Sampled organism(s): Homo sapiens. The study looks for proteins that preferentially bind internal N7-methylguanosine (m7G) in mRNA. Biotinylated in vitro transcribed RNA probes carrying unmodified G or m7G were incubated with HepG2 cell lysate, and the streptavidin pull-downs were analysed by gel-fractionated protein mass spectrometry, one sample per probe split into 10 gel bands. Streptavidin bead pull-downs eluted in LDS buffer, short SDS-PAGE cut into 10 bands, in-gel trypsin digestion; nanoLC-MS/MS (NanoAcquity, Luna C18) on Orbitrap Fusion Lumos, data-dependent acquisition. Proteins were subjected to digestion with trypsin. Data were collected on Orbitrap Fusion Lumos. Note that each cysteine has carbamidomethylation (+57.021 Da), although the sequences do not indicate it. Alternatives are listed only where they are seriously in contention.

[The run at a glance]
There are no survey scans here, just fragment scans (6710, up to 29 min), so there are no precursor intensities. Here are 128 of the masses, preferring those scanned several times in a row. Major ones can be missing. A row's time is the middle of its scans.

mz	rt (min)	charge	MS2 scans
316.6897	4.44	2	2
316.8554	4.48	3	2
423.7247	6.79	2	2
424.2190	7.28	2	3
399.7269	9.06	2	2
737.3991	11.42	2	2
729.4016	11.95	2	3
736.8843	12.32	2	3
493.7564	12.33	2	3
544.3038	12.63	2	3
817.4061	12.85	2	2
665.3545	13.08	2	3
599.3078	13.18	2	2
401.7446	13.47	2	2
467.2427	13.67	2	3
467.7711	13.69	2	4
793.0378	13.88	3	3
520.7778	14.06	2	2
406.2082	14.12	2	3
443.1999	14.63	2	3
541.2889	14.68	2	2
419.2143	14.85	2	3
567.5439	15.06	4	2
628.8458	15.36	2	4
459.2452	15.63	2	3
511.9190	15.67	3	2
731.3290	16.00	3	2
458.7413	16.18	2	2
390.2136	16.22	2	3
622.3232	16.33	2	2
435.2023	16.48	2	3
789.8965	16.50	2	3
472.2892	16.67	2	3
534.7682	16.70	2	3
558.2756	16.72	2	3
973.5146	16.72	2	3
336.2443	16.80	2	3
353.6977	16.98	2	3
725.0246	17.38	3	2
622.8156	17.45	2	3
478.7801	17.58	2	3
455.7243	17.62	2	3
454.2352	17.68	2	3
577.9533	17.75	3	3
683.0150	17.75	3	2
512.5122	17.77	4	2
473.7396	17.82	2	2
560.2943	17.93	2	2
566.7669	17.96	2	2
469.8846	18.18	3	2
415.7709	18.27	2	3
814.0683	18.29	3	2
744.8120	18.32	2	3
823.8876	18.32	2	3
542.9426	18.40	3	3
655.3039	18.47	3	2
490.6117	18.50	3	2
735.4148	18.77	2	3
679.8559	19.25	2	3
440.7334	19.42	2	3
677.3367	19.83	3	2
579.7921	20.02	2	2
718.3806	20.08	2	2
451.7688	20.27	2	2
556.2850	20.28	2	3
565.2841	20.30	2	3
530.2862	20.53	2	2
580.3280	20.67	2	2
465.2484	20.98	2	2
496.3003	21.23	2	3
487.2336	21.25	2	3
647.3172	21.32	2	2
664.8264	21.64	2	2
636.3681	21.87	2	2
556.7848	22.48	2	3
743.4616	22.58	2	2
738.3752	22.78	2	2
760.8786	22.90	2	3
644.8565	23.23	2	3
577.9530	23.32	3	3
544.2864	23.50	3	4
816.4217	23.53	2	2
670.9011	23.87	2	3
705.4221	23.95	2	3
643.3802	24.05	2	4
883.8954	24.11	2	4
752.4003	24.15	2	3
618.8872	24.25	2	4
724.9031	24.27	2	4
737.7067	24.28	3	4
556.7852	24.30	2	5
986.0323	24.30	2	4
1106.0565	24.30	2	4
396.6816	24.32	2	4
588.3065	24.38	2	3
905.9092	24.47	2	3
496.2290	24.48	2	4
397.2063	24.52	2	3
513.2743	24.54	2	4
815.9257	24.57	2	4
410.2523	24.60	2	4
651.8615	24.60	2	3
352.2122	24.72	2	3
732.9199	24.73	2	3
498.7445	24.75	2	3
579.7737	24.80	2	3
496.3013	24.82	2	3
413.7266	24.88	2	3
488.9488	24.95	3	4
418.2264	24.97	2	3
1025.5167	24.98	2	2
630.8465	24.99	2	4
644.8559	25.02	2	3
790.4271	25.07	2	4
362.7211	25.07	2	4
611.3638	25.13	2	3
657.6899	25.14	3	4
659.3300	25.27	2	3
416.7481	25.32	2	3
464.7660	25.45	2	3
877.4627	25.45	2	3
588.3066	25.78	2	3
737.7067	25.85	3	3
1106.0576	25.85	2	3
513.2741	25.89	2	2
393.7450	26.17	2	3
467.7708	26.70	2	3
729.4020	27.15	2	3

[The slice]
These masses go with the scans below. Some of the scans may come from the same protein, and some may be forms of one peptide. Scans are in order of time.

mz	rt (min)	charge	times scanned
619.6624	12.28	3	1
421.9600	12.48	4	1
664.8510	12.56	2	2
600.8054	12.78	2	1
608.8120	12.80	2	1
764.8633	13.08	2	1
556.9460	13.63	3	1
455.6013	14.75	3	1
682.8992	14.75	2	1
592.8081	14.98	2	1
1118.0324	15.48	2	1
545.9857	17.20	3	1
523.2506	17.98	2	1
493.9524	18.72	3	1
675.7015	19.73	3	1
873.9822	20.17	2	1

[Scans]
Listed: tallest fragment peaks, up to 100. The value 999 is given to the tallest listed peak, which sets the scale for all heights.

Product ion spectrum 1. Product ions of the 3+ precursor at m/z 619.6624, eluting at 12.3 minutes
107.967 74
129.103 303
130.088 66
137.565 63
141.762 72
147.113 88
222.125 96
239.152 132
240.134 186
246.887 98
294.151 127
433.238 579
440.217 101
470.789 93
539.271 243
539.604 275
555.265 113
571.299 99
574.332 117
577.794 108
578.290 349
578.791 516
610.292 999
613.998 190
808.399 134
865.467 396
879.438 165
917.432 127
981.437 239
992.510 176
Match: KIHQEGDALPGHSKPSR - fairly confident
From: Lysine-rich nucleolar protein 1 (KNOP1, Q1ED39)
Assigned peaks:
y8(2+)	433.238
b8(2+)	440.217
y15(3+)	539.271
y15(3+) 13C	539.604
y5	574.332
b7	808.399
y8	865.467
b8	879.438

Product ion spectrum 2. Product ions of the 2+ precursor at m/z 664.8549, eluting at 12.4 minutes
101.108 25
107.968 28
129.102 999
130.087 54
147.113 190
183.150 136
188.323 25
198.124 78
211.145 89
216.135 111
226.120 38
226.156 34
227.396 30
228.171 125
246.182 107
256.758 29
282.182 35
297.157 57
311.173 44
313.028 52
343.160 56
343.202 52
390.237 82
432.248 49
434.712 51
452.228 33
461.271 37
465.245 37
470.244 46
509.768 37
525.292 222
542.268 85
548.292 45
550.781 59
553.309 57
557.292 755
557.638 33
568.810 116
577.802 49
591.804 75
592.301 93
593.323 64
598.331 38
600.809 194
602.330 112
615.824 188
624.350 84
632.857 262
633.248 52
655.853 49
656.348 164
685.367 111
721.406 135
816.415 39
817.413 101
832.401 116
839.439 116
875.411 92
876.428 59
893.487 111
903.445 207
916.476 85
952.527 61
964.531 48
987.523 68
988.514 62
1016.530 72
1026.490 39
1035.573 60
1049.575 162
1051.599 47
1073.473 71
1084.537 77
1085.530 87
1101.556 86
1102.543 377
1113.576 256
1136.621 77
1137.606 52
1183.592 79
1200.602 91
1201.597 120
Match: KSPLAM[+15.9949]SHASGVK - confident
From: Lysine-rich nucleolar protein 1 (KNOP1, Q1ED39)
Assigned peaks:
a1	101.108
y1-18	129.102
y1-17	130.087
y1	147.113
b2-18	198.124
b2	216.135
y2	246.182
int PLA	282.182
y4	390.237
y9(2+)	452.228
y5	461.271
b9(2+)	470.244
y11-64(2+)	525.292
b11(2+)	542.268
y11-18(2+)	548.292
y11(2+)	557.292
y12-64(2+)	568.810
b12(2+)	591.804
y12-17(2+)	592.301
y6	598.331
y12(2+)	600.809
p-64(2+)	632.857
p-18(2+)	655.853
p-17(2+)	656.348
y7	685.367
y8	832.401
y9-64	839.439
y9	903.445
y10-64	952.527
y10	1016.530
b10	1026.490
y11-64	1049.575
y11	1113.576
y12-17	1183.592
y12	1200.602
y12 13C	1201.597
Looks chimeric with: VKDAVEQQGEVK [z=2] - b2 228.171, b3 343.202, y4 432.248, y7 817.413, y8 916.476, b10 1084.537, y10 1102.543

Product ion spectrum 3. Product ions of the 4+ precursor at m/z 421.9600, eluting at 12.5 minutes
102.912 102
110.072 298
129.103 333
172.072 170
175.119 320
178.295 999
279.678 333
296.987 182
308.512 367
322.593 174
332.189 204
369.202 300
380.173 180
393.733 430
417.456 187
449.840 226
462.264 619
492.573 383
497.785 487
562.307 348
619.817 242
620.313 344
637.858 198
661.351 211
Match: KGNM[+15.9949]DEAHIDQVRR - confident
From: Lysine-rich nucleolar protein 1 (KNOP1, Q1ED39)
Assigned peaks:
immonium H	110.072
int GN	172.072
y1	175.119
y4(2+)	279.678
y7(3+)	308.512
y8(3+)	332.189
y6(2+)	393.733
p-18(4+)	417.456
y7(2+)	462.264
y8(2+)	497.785
y9(2+)	562.307
y10(2+)	619.817
y10(2+) 13C	620.313

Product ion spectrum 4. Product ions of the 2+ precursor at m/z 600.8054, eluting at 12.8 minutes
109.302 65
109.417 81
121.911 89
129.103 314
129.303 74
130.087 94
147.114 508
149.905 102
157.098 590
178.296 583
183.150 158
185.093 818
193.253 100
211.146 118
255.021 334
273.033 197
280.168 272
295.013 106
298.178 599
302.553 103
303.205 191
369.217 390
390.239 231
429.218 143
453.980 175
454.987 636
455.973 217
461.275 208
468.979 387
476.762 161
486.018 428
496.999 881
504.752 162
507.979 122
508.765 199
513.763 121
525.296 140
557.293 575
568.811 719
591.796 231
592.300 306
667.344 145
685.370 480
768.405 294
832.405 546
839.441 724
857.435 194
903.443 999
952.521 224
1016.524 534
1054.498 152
Against scan 2, the neutral mass is about 128.10 Da lighter. Shared peaks include scan 2's y1, y4, y5, y7, y8, y9, y10 and y11(2+).
Match: SPLAM[+15.9949]SHASGVK - confident
From: Lysine-rich nucleolar protein 1 (KNOP1, Q1ED39)
Assigned peaks:
y1-18	129.103
y1-17	130.087
y1	147.114
a2	157.098
int PL-28	183.150
b2	185.093
int PL	211.146
b3-18	280.168
b3	298.178
y3	303.205
b4	369.217
y4	390.239
int PLAM[+15.9949]	429.218
y5	461.275
y10(2+)	508.765
y11-64(2+)	525.296
y11(2+)	557.293
p-64(2+)	568.811
p-17(2+)	592.300
y7	685.370
y8-64	768.405
y8	832.405
y9-64	839.441
y9	903.443
y10	1016.524
b11	1054.498

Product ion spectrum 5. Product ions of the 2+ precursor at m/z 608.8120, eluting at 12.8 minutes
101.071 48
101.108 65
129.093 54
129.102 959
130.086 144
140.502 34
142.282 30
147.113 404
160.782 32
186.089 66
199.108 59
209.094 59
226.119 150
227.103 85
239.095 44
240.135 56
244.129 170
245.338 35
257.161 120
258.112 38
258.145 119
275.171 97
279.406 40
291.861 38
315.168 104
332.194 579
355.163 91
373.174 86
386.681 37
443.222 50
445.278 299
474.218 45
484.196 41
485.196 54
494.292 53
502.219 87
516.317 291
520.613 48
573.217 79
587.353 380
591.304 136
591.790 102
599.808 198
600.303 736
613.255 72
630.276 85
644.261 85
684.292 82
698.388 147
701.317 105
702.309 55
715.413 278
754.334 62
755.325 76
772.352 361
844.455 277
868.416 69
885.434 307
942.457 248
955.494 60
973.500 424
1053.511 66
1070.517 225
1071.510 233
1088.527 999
Match: KDEEQAALGQK - confident
From: Lysine-rich nucleolar protein 1 (KNOP1, Q1ED39)
Assigned peaks:
immonium Q	101.071
a1	101.108
y1-18	129.102
y1-17	130.086
y1	147.113
int GQ	186.089
b2-18	226.119
b2-17	227.103
b2	244.129
y2-18	257.161
int EQ	258.112
y2-17	258.145
y2	275.171
y3-17	315.168
y3	332.194
b3-18	355.163
b3	373.174
b7(2+)	386.681
b8(2+)	443.222
y4	445.278
a4	474.218
b4	502.219
y5	516.317
y6	587.353
p-18(2+)	599.808
p-17(2+)	600.303
b5-17	613.255
b5	630.276
b6-17	684.292
y7-17	698.388
b6	701.317
y7	715.413
b7-18	754.334
b7-17	755.325
b7	772.352
y8	844.455
b8-17	868.416
b8	885.434
b9	942.457
y9-18	955.494
y9	973.500
b10	1070.517
y10-17	1071.510
y10	1088.527

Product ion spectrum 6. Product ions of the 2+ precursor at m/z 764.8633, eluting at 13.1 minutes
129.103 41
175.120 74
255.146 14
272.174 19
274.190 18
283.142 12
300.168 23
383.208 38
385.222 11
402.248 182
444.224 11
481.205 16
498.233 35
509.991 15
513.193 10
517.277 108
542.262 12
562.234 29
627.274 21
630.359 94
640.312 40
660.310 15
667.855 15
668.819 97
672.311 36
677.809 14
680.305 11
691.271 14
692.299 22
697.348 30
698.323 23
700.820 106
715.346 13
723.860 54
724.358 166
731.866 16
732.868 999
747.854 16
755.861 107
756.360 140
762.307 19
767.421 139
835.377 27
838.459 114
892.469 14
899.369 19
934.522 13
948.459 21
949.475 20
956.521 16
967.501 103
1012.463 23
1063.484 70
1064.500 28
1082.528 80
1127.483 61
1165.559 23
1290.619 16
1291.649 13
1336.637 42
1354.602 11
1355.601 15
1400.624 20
Match: KGNM[+15.9949]DEAHIDQVR - confident
From: Lysine-rich nucleolar protein 1 (KNOP1, Q1ED39)
Assigned peaks:
y1	175.120
a3	272.174
y2	274.190
b3-17	283.142
b3	300.168
b4-64	383.208
y3-17	385.222
y3	402.248
b5-64	498.233
y4	517.277
b5	562.234
b6-64	627.274
y5	630.359
y11-64(2+)	640.312
y12-64(2+)	668.819
y11(2+)	672.311
b12(2+)	677.809
b6	691.271
y12-17(2+)	692.299
y12(2+)	700.820
p-64(2+)	732.868
p-18(2+)	755.861
p-17(2+)	756.360
b7	762.307
y6	767.421
b8-64	835.377
y7	838.459
b8	899.369
b9-64	948.459
y8	967.501
b9	1012.463
b10-64	1063.484
y9	1082.528
b10	1127.483
y10-64	1165.559
b12-64	1290.619
y12-64	1336.637
b12	1354.602
b12 13C	1355.601
y12	1400.624

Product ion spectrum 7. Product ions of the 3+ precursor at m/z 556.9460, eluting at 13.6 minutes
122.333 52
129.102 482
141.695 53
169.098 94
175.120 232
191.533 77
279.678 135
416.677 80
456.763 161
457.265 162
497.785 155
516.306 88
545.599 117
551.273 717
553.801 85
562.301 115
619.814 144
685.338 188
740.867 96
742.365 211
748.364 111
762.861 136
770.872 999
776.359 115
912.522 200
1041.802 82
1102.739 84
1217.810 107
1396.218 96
Compared with scan 3, this peptide measures about 15.99 Da lighter. The peaks in common include that scan's y1, y4(2+), y8(2+), y9(2+) and y10(2+).
Match: KGNMDEAHIDQVRR - confident
From: Lysine-rich nucleolar protein 1 (KNOP1, Q1ED39)
Assigned peaks:
b2-17	169.098
y1	175.120
y4(2+)	279.678
y8(2+)	497.785
p-17(3+)	551.273
y9(2+)	562.301
y10(2+)	619.814
y11(2+)	685.338
y12(2+)	742.365
y13(2+)	770.872

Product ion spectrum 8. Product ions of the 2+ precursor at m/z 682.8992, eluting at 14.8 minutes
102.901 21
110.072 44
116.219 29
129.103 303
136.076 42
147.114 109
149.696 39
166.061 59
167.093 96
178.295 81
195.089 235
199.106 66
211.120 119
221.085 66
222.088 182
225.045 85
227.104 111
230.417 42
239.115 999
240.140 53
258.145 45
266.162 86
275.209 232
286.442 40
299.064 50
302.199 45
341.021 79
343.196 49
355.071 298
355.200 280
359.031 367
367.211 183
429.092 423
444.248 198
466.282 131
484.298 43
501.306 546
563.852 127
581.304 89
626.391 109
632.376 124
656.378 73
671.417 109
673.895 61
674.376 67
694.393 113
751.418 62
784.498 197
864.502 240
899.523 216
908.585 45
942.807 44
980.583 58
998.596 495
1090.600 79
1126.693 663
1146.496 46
Match: THKVDLGLPEKK - confident
From: Lysine-rich nucleolar protein 1 (KNOP1, Q1ED39)
Assigned peaks:
immonium H	110.072
y1-18	129.103
y1	147.114
a2	211.120
int PE	227.104
b2	239.115
int EK	258.145
int HK	266.162
y2	275.209
int PEK	355.200
b3	367.211
b4	466.282
y4	501.306
y10(2+)	563.852
b5	581.304
y11(2+)	632.376
y6	671.417
p-18(2+)	673.895
b6	694.393
b7	751.418
y7	784.498
b8	864.502
y8	899.523
y9-18	980.583
y9	998.596
b10	1090.600
y10	1126.693

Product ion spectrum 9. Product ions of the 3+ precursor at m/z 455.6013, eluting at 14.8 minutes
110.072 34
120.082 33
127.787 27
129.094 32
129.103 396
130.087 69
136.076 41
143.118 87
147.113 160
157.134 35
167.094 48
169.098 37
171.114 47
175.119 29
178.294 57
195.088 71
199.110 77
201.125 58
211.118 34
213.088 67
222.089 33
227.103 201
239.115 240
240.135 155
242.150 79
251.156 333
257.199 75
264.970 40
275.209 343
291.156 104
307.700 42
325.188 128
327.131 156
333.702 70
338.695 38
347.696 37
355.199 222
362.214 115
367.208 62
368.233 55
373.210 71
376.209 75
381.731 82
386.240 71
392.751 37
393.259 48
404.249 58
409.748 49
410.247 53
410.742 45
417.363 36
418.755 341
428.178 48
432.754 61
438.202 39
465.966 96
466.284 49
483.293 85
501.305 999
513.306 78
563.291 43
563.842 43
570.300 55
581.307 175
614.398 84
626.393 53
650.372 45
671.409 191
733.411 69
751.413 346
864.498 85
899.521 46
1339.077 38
The same neutral mass as scan 8, at another charge and at about the same time. Recurring here: scan 8's b7, b8, y1, y2, y4, y6, y8 and y10(2+).
Match: THKVDLGLPEKK - confident
From: Lysine-rich nucleolar protein 1 (KNOP1, Q1ED39)
Assigned peaks:
immonium H	110.072
y1-18	129.103
y1-17	130.087
int LG-28	143.118
y1	147.113
int LG	171.114
int PE-28	199.110
a2	211.118
int PE	227.103
b2	239.115
y4-18(2+)	242.150
y4(2+)	251.156
y2-18	257.199
y2	275.209
b5(2+)	291.156
y5(2+)	307.700
b6-18(2+)	338.695
b6(2+)	347.696
int PEK	355.199
b3	367.208
b7(2+)	376.209
y3-18	386.240
y7(2+)	392.751
y3	404.249
b8(2+)	432.754
b4	466.284
y4-18	483.293
y4	501.305
b5-18	563.291
y10(2+)	563.842
b5	581.307
y5	614.398
y6	671.409
b7-18	733.411
b7	751.413
b8	864.498
y8	899.521

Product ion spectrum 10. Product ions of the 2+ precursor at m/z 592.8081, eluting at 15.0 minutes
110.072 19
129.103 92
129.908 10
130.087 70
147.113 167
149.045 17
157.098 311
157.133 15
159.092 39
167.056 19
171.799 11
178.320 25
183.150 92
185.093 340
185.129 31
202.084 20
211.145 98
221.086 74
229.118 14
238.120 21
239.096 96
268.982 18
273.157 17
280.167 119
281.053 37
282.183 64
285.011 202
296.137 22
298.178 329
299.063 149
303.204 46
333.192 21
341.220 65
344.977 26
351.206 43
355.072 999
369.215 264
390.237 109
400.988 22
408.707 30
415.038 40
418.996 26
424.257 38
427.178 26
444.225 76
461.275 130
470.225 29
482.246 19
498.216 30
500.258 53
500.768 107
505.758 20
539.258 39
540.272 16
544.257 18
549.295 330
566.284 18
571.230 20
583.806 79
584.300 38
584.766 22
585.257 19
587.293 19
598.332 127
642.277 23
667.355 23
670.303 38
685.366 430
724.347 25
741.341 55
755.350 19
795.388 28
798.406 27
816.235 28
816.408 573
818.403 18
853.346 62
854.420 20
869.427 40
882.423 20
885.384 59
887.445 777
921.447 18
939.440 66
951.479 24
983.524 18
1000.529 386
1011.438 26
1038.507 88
Relative to scan 4, the neutral mass is about 15.99 Da lighter. The peaks in common include that scan's b2, b3, b4, y1, y3, y4, y5 and y7. Shifted by that mass, divided by the ion's charge: that scan's b11 to 1038.507, y8 to 816.408, y9 to 887.445, y10 to 1000.529, y10(2+) to 500.768.
Match: SPLAMSHASGVK - confident
From: Lysine-rich nucleolar protein 1 (KNOP1, Q1ED39)
Assigned peaks:
immonium H	110.072
y1-18	129.103
y1-17	130.087
y1	147.113
a2	157.098
int LA-28	157.133
int PL-28	183.150
b2	185.093
int LA	185.129
int PL	211.145
b3-18	280.167
int PLA	282.183
int SHA	296.137
b3	298.178
y3	303.204
a4	341.220
b4-18	351.206
b4	369.215
y4	390.237
y8(2+)	408.707
int AMSH	427.178
y9(2+)	444.225
y5	461.275
b10(2+)	470.225
b5-18	482.246
b5	500.258
y10(2+)	500.768
y11(2+)	549.295
p-18(2+)	583.806
p-17(2+)	584.300
b6	587.293
y6	598.332
y7-18	667.355
y7	685.366
b7	724.347
b8	795.388
y8	816.408
a9	854.420
y9-18	869.427
b9	882.423
y9	887.445
b10	939.440
y10	1000.529
b11	1038.507

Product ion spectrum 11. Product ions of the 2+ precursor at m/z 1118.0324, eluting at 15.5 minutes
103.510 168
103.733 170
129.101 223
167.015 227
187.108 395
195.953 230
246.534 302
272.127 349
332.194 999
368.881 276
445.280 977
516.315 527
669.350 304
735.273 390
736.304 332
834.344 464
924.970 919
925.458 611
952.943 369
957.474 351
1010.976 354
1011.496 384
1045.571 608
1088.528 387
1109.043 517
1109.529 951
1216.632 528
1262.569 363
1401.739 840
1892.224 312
Compared with scan 5, the neutral mass is about 1018.44 Da heavier. The peaks in common include that scan's y3, y4, y5 and y10. Moved by the same mass: scan 5's b2 to 1262.569 (b12 here).
Match: DVGDTCSVGKKDEEQAALGQK - confident
From: Lysine-rich nucleolar protein 1 (KNOP1, Q1ED39)
Assigned peaks:
y1-18	129.101
a2	187.108
b3	272.127
y3	332.194
y4	445.280
y5	516.315
b7	735.273
b8	834.344
y17(2+)	924.970
y19(2+)	1010.976
y10	1088.528
p-18(2+)	1109.043
p-17(2+)	1109.529
y11	1216.632
b12	1262.569
y13	1401.739

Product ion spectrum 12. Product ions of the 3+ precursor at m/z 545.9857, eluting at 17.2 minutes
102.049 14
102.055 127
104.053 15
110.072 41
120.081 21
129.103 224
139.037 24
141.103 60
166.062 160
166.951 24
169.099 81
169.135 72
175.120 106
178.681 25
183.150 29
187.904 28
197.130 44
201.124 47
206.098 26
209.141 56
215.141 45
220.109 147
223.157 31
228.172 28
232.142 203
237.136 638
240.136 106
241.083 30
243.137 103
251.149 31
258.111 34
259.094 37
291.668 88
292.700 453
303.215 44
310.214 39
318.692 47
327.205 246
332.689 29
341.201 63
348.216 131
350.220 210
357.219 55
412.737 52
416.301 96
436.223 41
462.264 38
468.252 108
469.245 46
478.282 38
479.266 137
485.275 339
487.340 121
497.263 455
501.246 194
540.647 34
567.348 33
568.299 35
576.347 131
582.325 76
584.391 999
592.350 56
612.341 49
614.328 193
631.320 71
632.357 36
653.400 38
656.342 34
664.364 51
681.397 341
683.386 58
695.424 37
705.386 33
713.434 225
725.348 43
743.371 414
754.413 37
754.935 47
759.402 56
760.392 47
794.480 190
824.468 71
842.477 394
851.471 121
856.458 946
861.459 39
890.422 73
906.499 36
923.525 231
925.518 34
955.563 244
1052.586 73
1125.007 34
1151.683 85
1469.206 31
Match: KVEQPVIEEPALKR - confident
From: Lysine-rich nucleolar protein 1 (KNOP1, Q1ED39)
Assigned peaks:
immonium E	102.055
int PA-28	141.103
int PA	169.099
int PV-28	169.135
y1	175.120
int PV	197.130
int IE-28	215.141
b2	228.172
int EE-18	241.083
int IE	243.137
int EQ	258.111
int EE	259.094
b5(2+)	291.668
y5(2+)	292.700
y2	303.215
int PVI	310.214
b6-17(2+)	332.689
b6(2+)	341.201
y6-18(2+)	348.216
b3	357.219
y7-18(2+)	412.737
y3	416.301
b8(2+)	462.264
b4-17	468.252
y8(2+)	478.282
b4	485.275
y4	487.340
int PVIEE	568.299
y10(2+)	576.347
b5	582.325
y5	584.391
a6	653.400
b6-17	664.364
b6	681.397
y6-18	695.424
y6	713.434
b7	794.480
y7-18	824.468
y7	842.477
b8-17	906.499
b8	923.525
y8	955.563
y10	1151.683
Looks chimeric with: VHIEIGPDGR [z=2] - y2 232.142, b2 237.136, b3 350.220, b4 479.266, y5 501.246, b5 592.350, y6 614.328, y7 743.371, y8 856.458

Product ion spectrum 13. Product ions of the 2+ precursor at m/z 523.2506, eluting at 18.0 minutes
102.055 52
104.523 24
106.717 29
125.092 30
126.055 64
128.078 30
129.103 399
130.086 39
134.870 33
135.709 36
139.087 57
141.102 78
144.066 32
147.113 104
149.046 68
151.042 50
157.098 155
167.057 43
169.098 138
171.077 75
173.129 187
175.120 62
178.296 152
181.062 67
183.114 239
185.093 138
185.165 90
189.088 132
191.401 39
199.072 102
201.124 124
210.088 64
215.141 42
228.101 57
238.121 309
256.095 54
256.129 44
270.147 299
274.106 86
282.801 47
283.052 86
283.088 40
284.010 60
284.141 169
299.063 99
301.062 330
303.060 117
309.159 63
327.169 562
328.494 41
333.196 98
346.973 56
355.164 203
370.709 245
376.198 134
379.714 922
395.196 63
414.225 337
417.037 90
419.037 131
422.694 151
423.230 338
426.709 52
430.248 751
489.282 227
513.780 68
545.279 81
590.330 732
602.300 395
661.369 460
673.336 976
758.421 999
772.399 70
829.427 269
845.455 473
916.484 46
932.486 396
Match: ESGVAGDPWK - confident
From: Lysine-rich nucleolar protein 1 (KNOP1, Q1ED39)
Assigned peaks:
a1	102.055
y1-18	129.103
y1-17	130.086
y1	147.113
a2	189.088
b2-18	199.072
b3-18	256.095
b3	274.106
y2	333.196
b4-18	355.164
y3	430.248
y4	545.279
y5	602.300
y6	673.336
y7	772.399
y8	829.427
Looks chimeric with: LSSPATLNSR [z=2] - y1 175.120, b2 201.124, y3 376.198, y4 489.282, y5 590.330, y6 661.369, y7 758.421, y8 845.455, y9 932.486

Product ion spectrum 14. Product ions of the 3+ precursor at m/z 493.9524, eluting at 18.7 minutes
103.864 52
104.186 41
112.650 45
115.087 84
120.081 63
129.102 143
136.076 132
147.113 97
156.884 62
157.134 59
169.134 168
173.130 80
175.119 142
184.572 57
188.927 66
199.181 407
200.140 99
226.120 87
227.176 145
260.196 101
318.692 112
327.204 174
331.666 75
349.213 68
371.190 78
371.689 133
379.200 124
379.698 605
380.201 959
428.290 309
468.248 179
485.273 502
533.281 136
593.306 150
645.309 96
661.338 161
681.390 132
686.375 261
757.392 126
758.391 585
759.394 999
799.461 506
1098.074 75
Relative to scan 12, the neutral mass is about 156.10 Da lighter. Recurring here: that scan's b4 and b6. Moved by the same mass: scan 12's y2 to 147.113 (y1 here), y3 to 260.196 (y2 here), y5 to 428.290 (y4 here), y7 to 686.375 (y6 here), y8 to 799.461 (y7 here).
Match: KVEQPVIEEPALK - confident
From: Lysine-rich nucleolar protein 1 (KNOP1, Q1ED39)
Assigned peaks:
y1-18	129.102
y1	147.113
y2	260.196
y4	428.290
b4-17	468.248
b4	485.273
b6	681.390
y6	686.375
y7	799.461

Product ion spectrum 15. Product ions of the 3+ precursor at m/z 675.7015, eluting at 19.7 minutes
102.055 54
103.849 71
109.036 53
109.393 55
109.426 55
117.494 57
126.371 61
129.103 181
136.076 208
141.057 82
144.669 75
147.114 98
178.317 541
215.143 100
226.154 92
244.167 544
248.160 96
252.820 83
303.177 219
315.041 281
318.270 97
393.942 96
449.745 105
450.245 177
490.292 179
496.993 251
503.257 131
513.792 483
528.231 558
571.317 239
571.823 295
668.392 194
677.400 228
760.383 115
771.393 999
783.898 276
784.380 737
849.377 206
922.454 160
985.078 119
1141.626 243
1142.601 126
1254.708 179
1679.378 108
Match: KPVKVEAPEYIPISDDPK - fairly confident
From: Lysine-rich nucleolar protein 1 (KNOP1, Q1ED39)
Assigned peaks:
immonium E	102.055
y1-18	129.103
immonium Y	136.076
y1	147.114
b2	226.154
y2	244.167
int PISDD	528.231
b10(2+)	571.317
b10(2+) 13C	571.823
y7	771.393
b10	1141.626
b11	1254.708

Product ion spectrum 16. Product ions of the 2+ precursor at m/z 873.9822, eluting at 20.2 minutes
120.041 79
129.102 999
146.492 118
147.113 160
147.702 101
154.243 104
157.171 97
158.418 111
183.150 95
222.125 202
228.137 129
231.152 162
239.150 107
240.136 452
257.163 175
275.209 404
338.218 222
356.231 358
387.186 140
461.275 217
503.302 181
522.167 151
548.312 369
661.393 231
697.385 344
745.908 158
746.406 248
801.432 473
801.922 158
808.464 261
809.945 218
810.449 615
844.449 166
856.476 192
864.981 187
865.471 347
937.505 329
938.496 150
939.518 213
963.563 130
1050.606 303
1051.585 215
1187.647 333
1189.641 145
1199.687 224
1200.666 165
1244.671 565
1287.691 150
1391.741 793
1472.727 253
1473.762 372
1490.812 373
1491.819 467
Match: KQVFGHLEFLSGEKK - confident
From: Lysine-rich nucleolar protein 1 (KNOP1, Q1ED39)
Assigned peaks:
y1-18	129.102
y1	147.113
int QV	228.137
b2-18	239.150
b2-17	240.136
b2	257.163
y2	275.209
b3-18	338.218
b3	356.231
y4	461.275
b4	503.302
y5	548.312
y6	661.393
b6	697.385
y13(2+)	745.908
y13(2+) 13C	746.406
y14-17(2+)	801.432
y7	808.464
y14(2+)	809.945
p-18(2+)	864.981
p-17(2+)	865.471
y8	937.505
b8	939.518
y9	1050.606
y10	1187.647
y11	1244.671
y12	1391.741
y13-17	1473.762
y13	1490.812
y13 13C	1491.819

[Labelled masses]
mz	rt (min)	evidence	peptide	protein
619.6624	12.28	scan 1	KIHQEGDALPGHSKPSR	KNOP1
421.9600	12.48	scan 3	KGNM[+15.9949]DEAHIDQVRR	KNOP1
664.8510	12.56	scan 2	KSPLAM[+15.9949]SHASGVK	KNOP1
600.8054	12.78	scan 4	SPLAM[+15.9949]SHASGVK	KNOP1
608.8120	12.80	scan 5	KDEEQAALGQK	KNOP1
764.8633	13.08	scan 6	KGNM[+15.9949]DEAHIDQVR	KNOP1
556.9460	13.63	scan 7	KGNMDEAHIDQVRR	KNOP1
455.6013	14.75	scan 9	THKVDLGLPEKK	KNOP1
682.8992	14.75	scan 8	THKVDLGLPEKK	KNOP1
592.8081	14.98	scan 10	SPLAMSHASGVK	KNOP1
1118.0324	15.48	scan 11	DVGDTCSVGKKDEEQAALGQK	KNOP1
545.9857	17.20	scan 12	KVEQPVIEEPALKR	KNOP1
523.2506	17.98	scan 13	ESGVAGDPWK	KNOP1
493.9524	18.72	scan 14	KVEQPVIEEPALK	KNOP1
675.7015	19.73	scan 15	KPVKVEAPEYIPISDDPK	KNOP1
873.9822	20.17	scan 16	KQVFGHLEFLSGEKK	KNOP1

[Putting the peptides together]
- Scans 1, 2, 3, 4, 5, 6, 7, 8, 9, 10, 11, 12, 13, 14, 15 and 16: 13 peptides of Lysine-rich nucleolar protein 1 (KNOP1, Q1ED39). These scans cover residues 5-16, 101-115, 118-130, 179-199, 217-233, 246-263, 275-288, 296-305 and 319-332 of its 458 residues.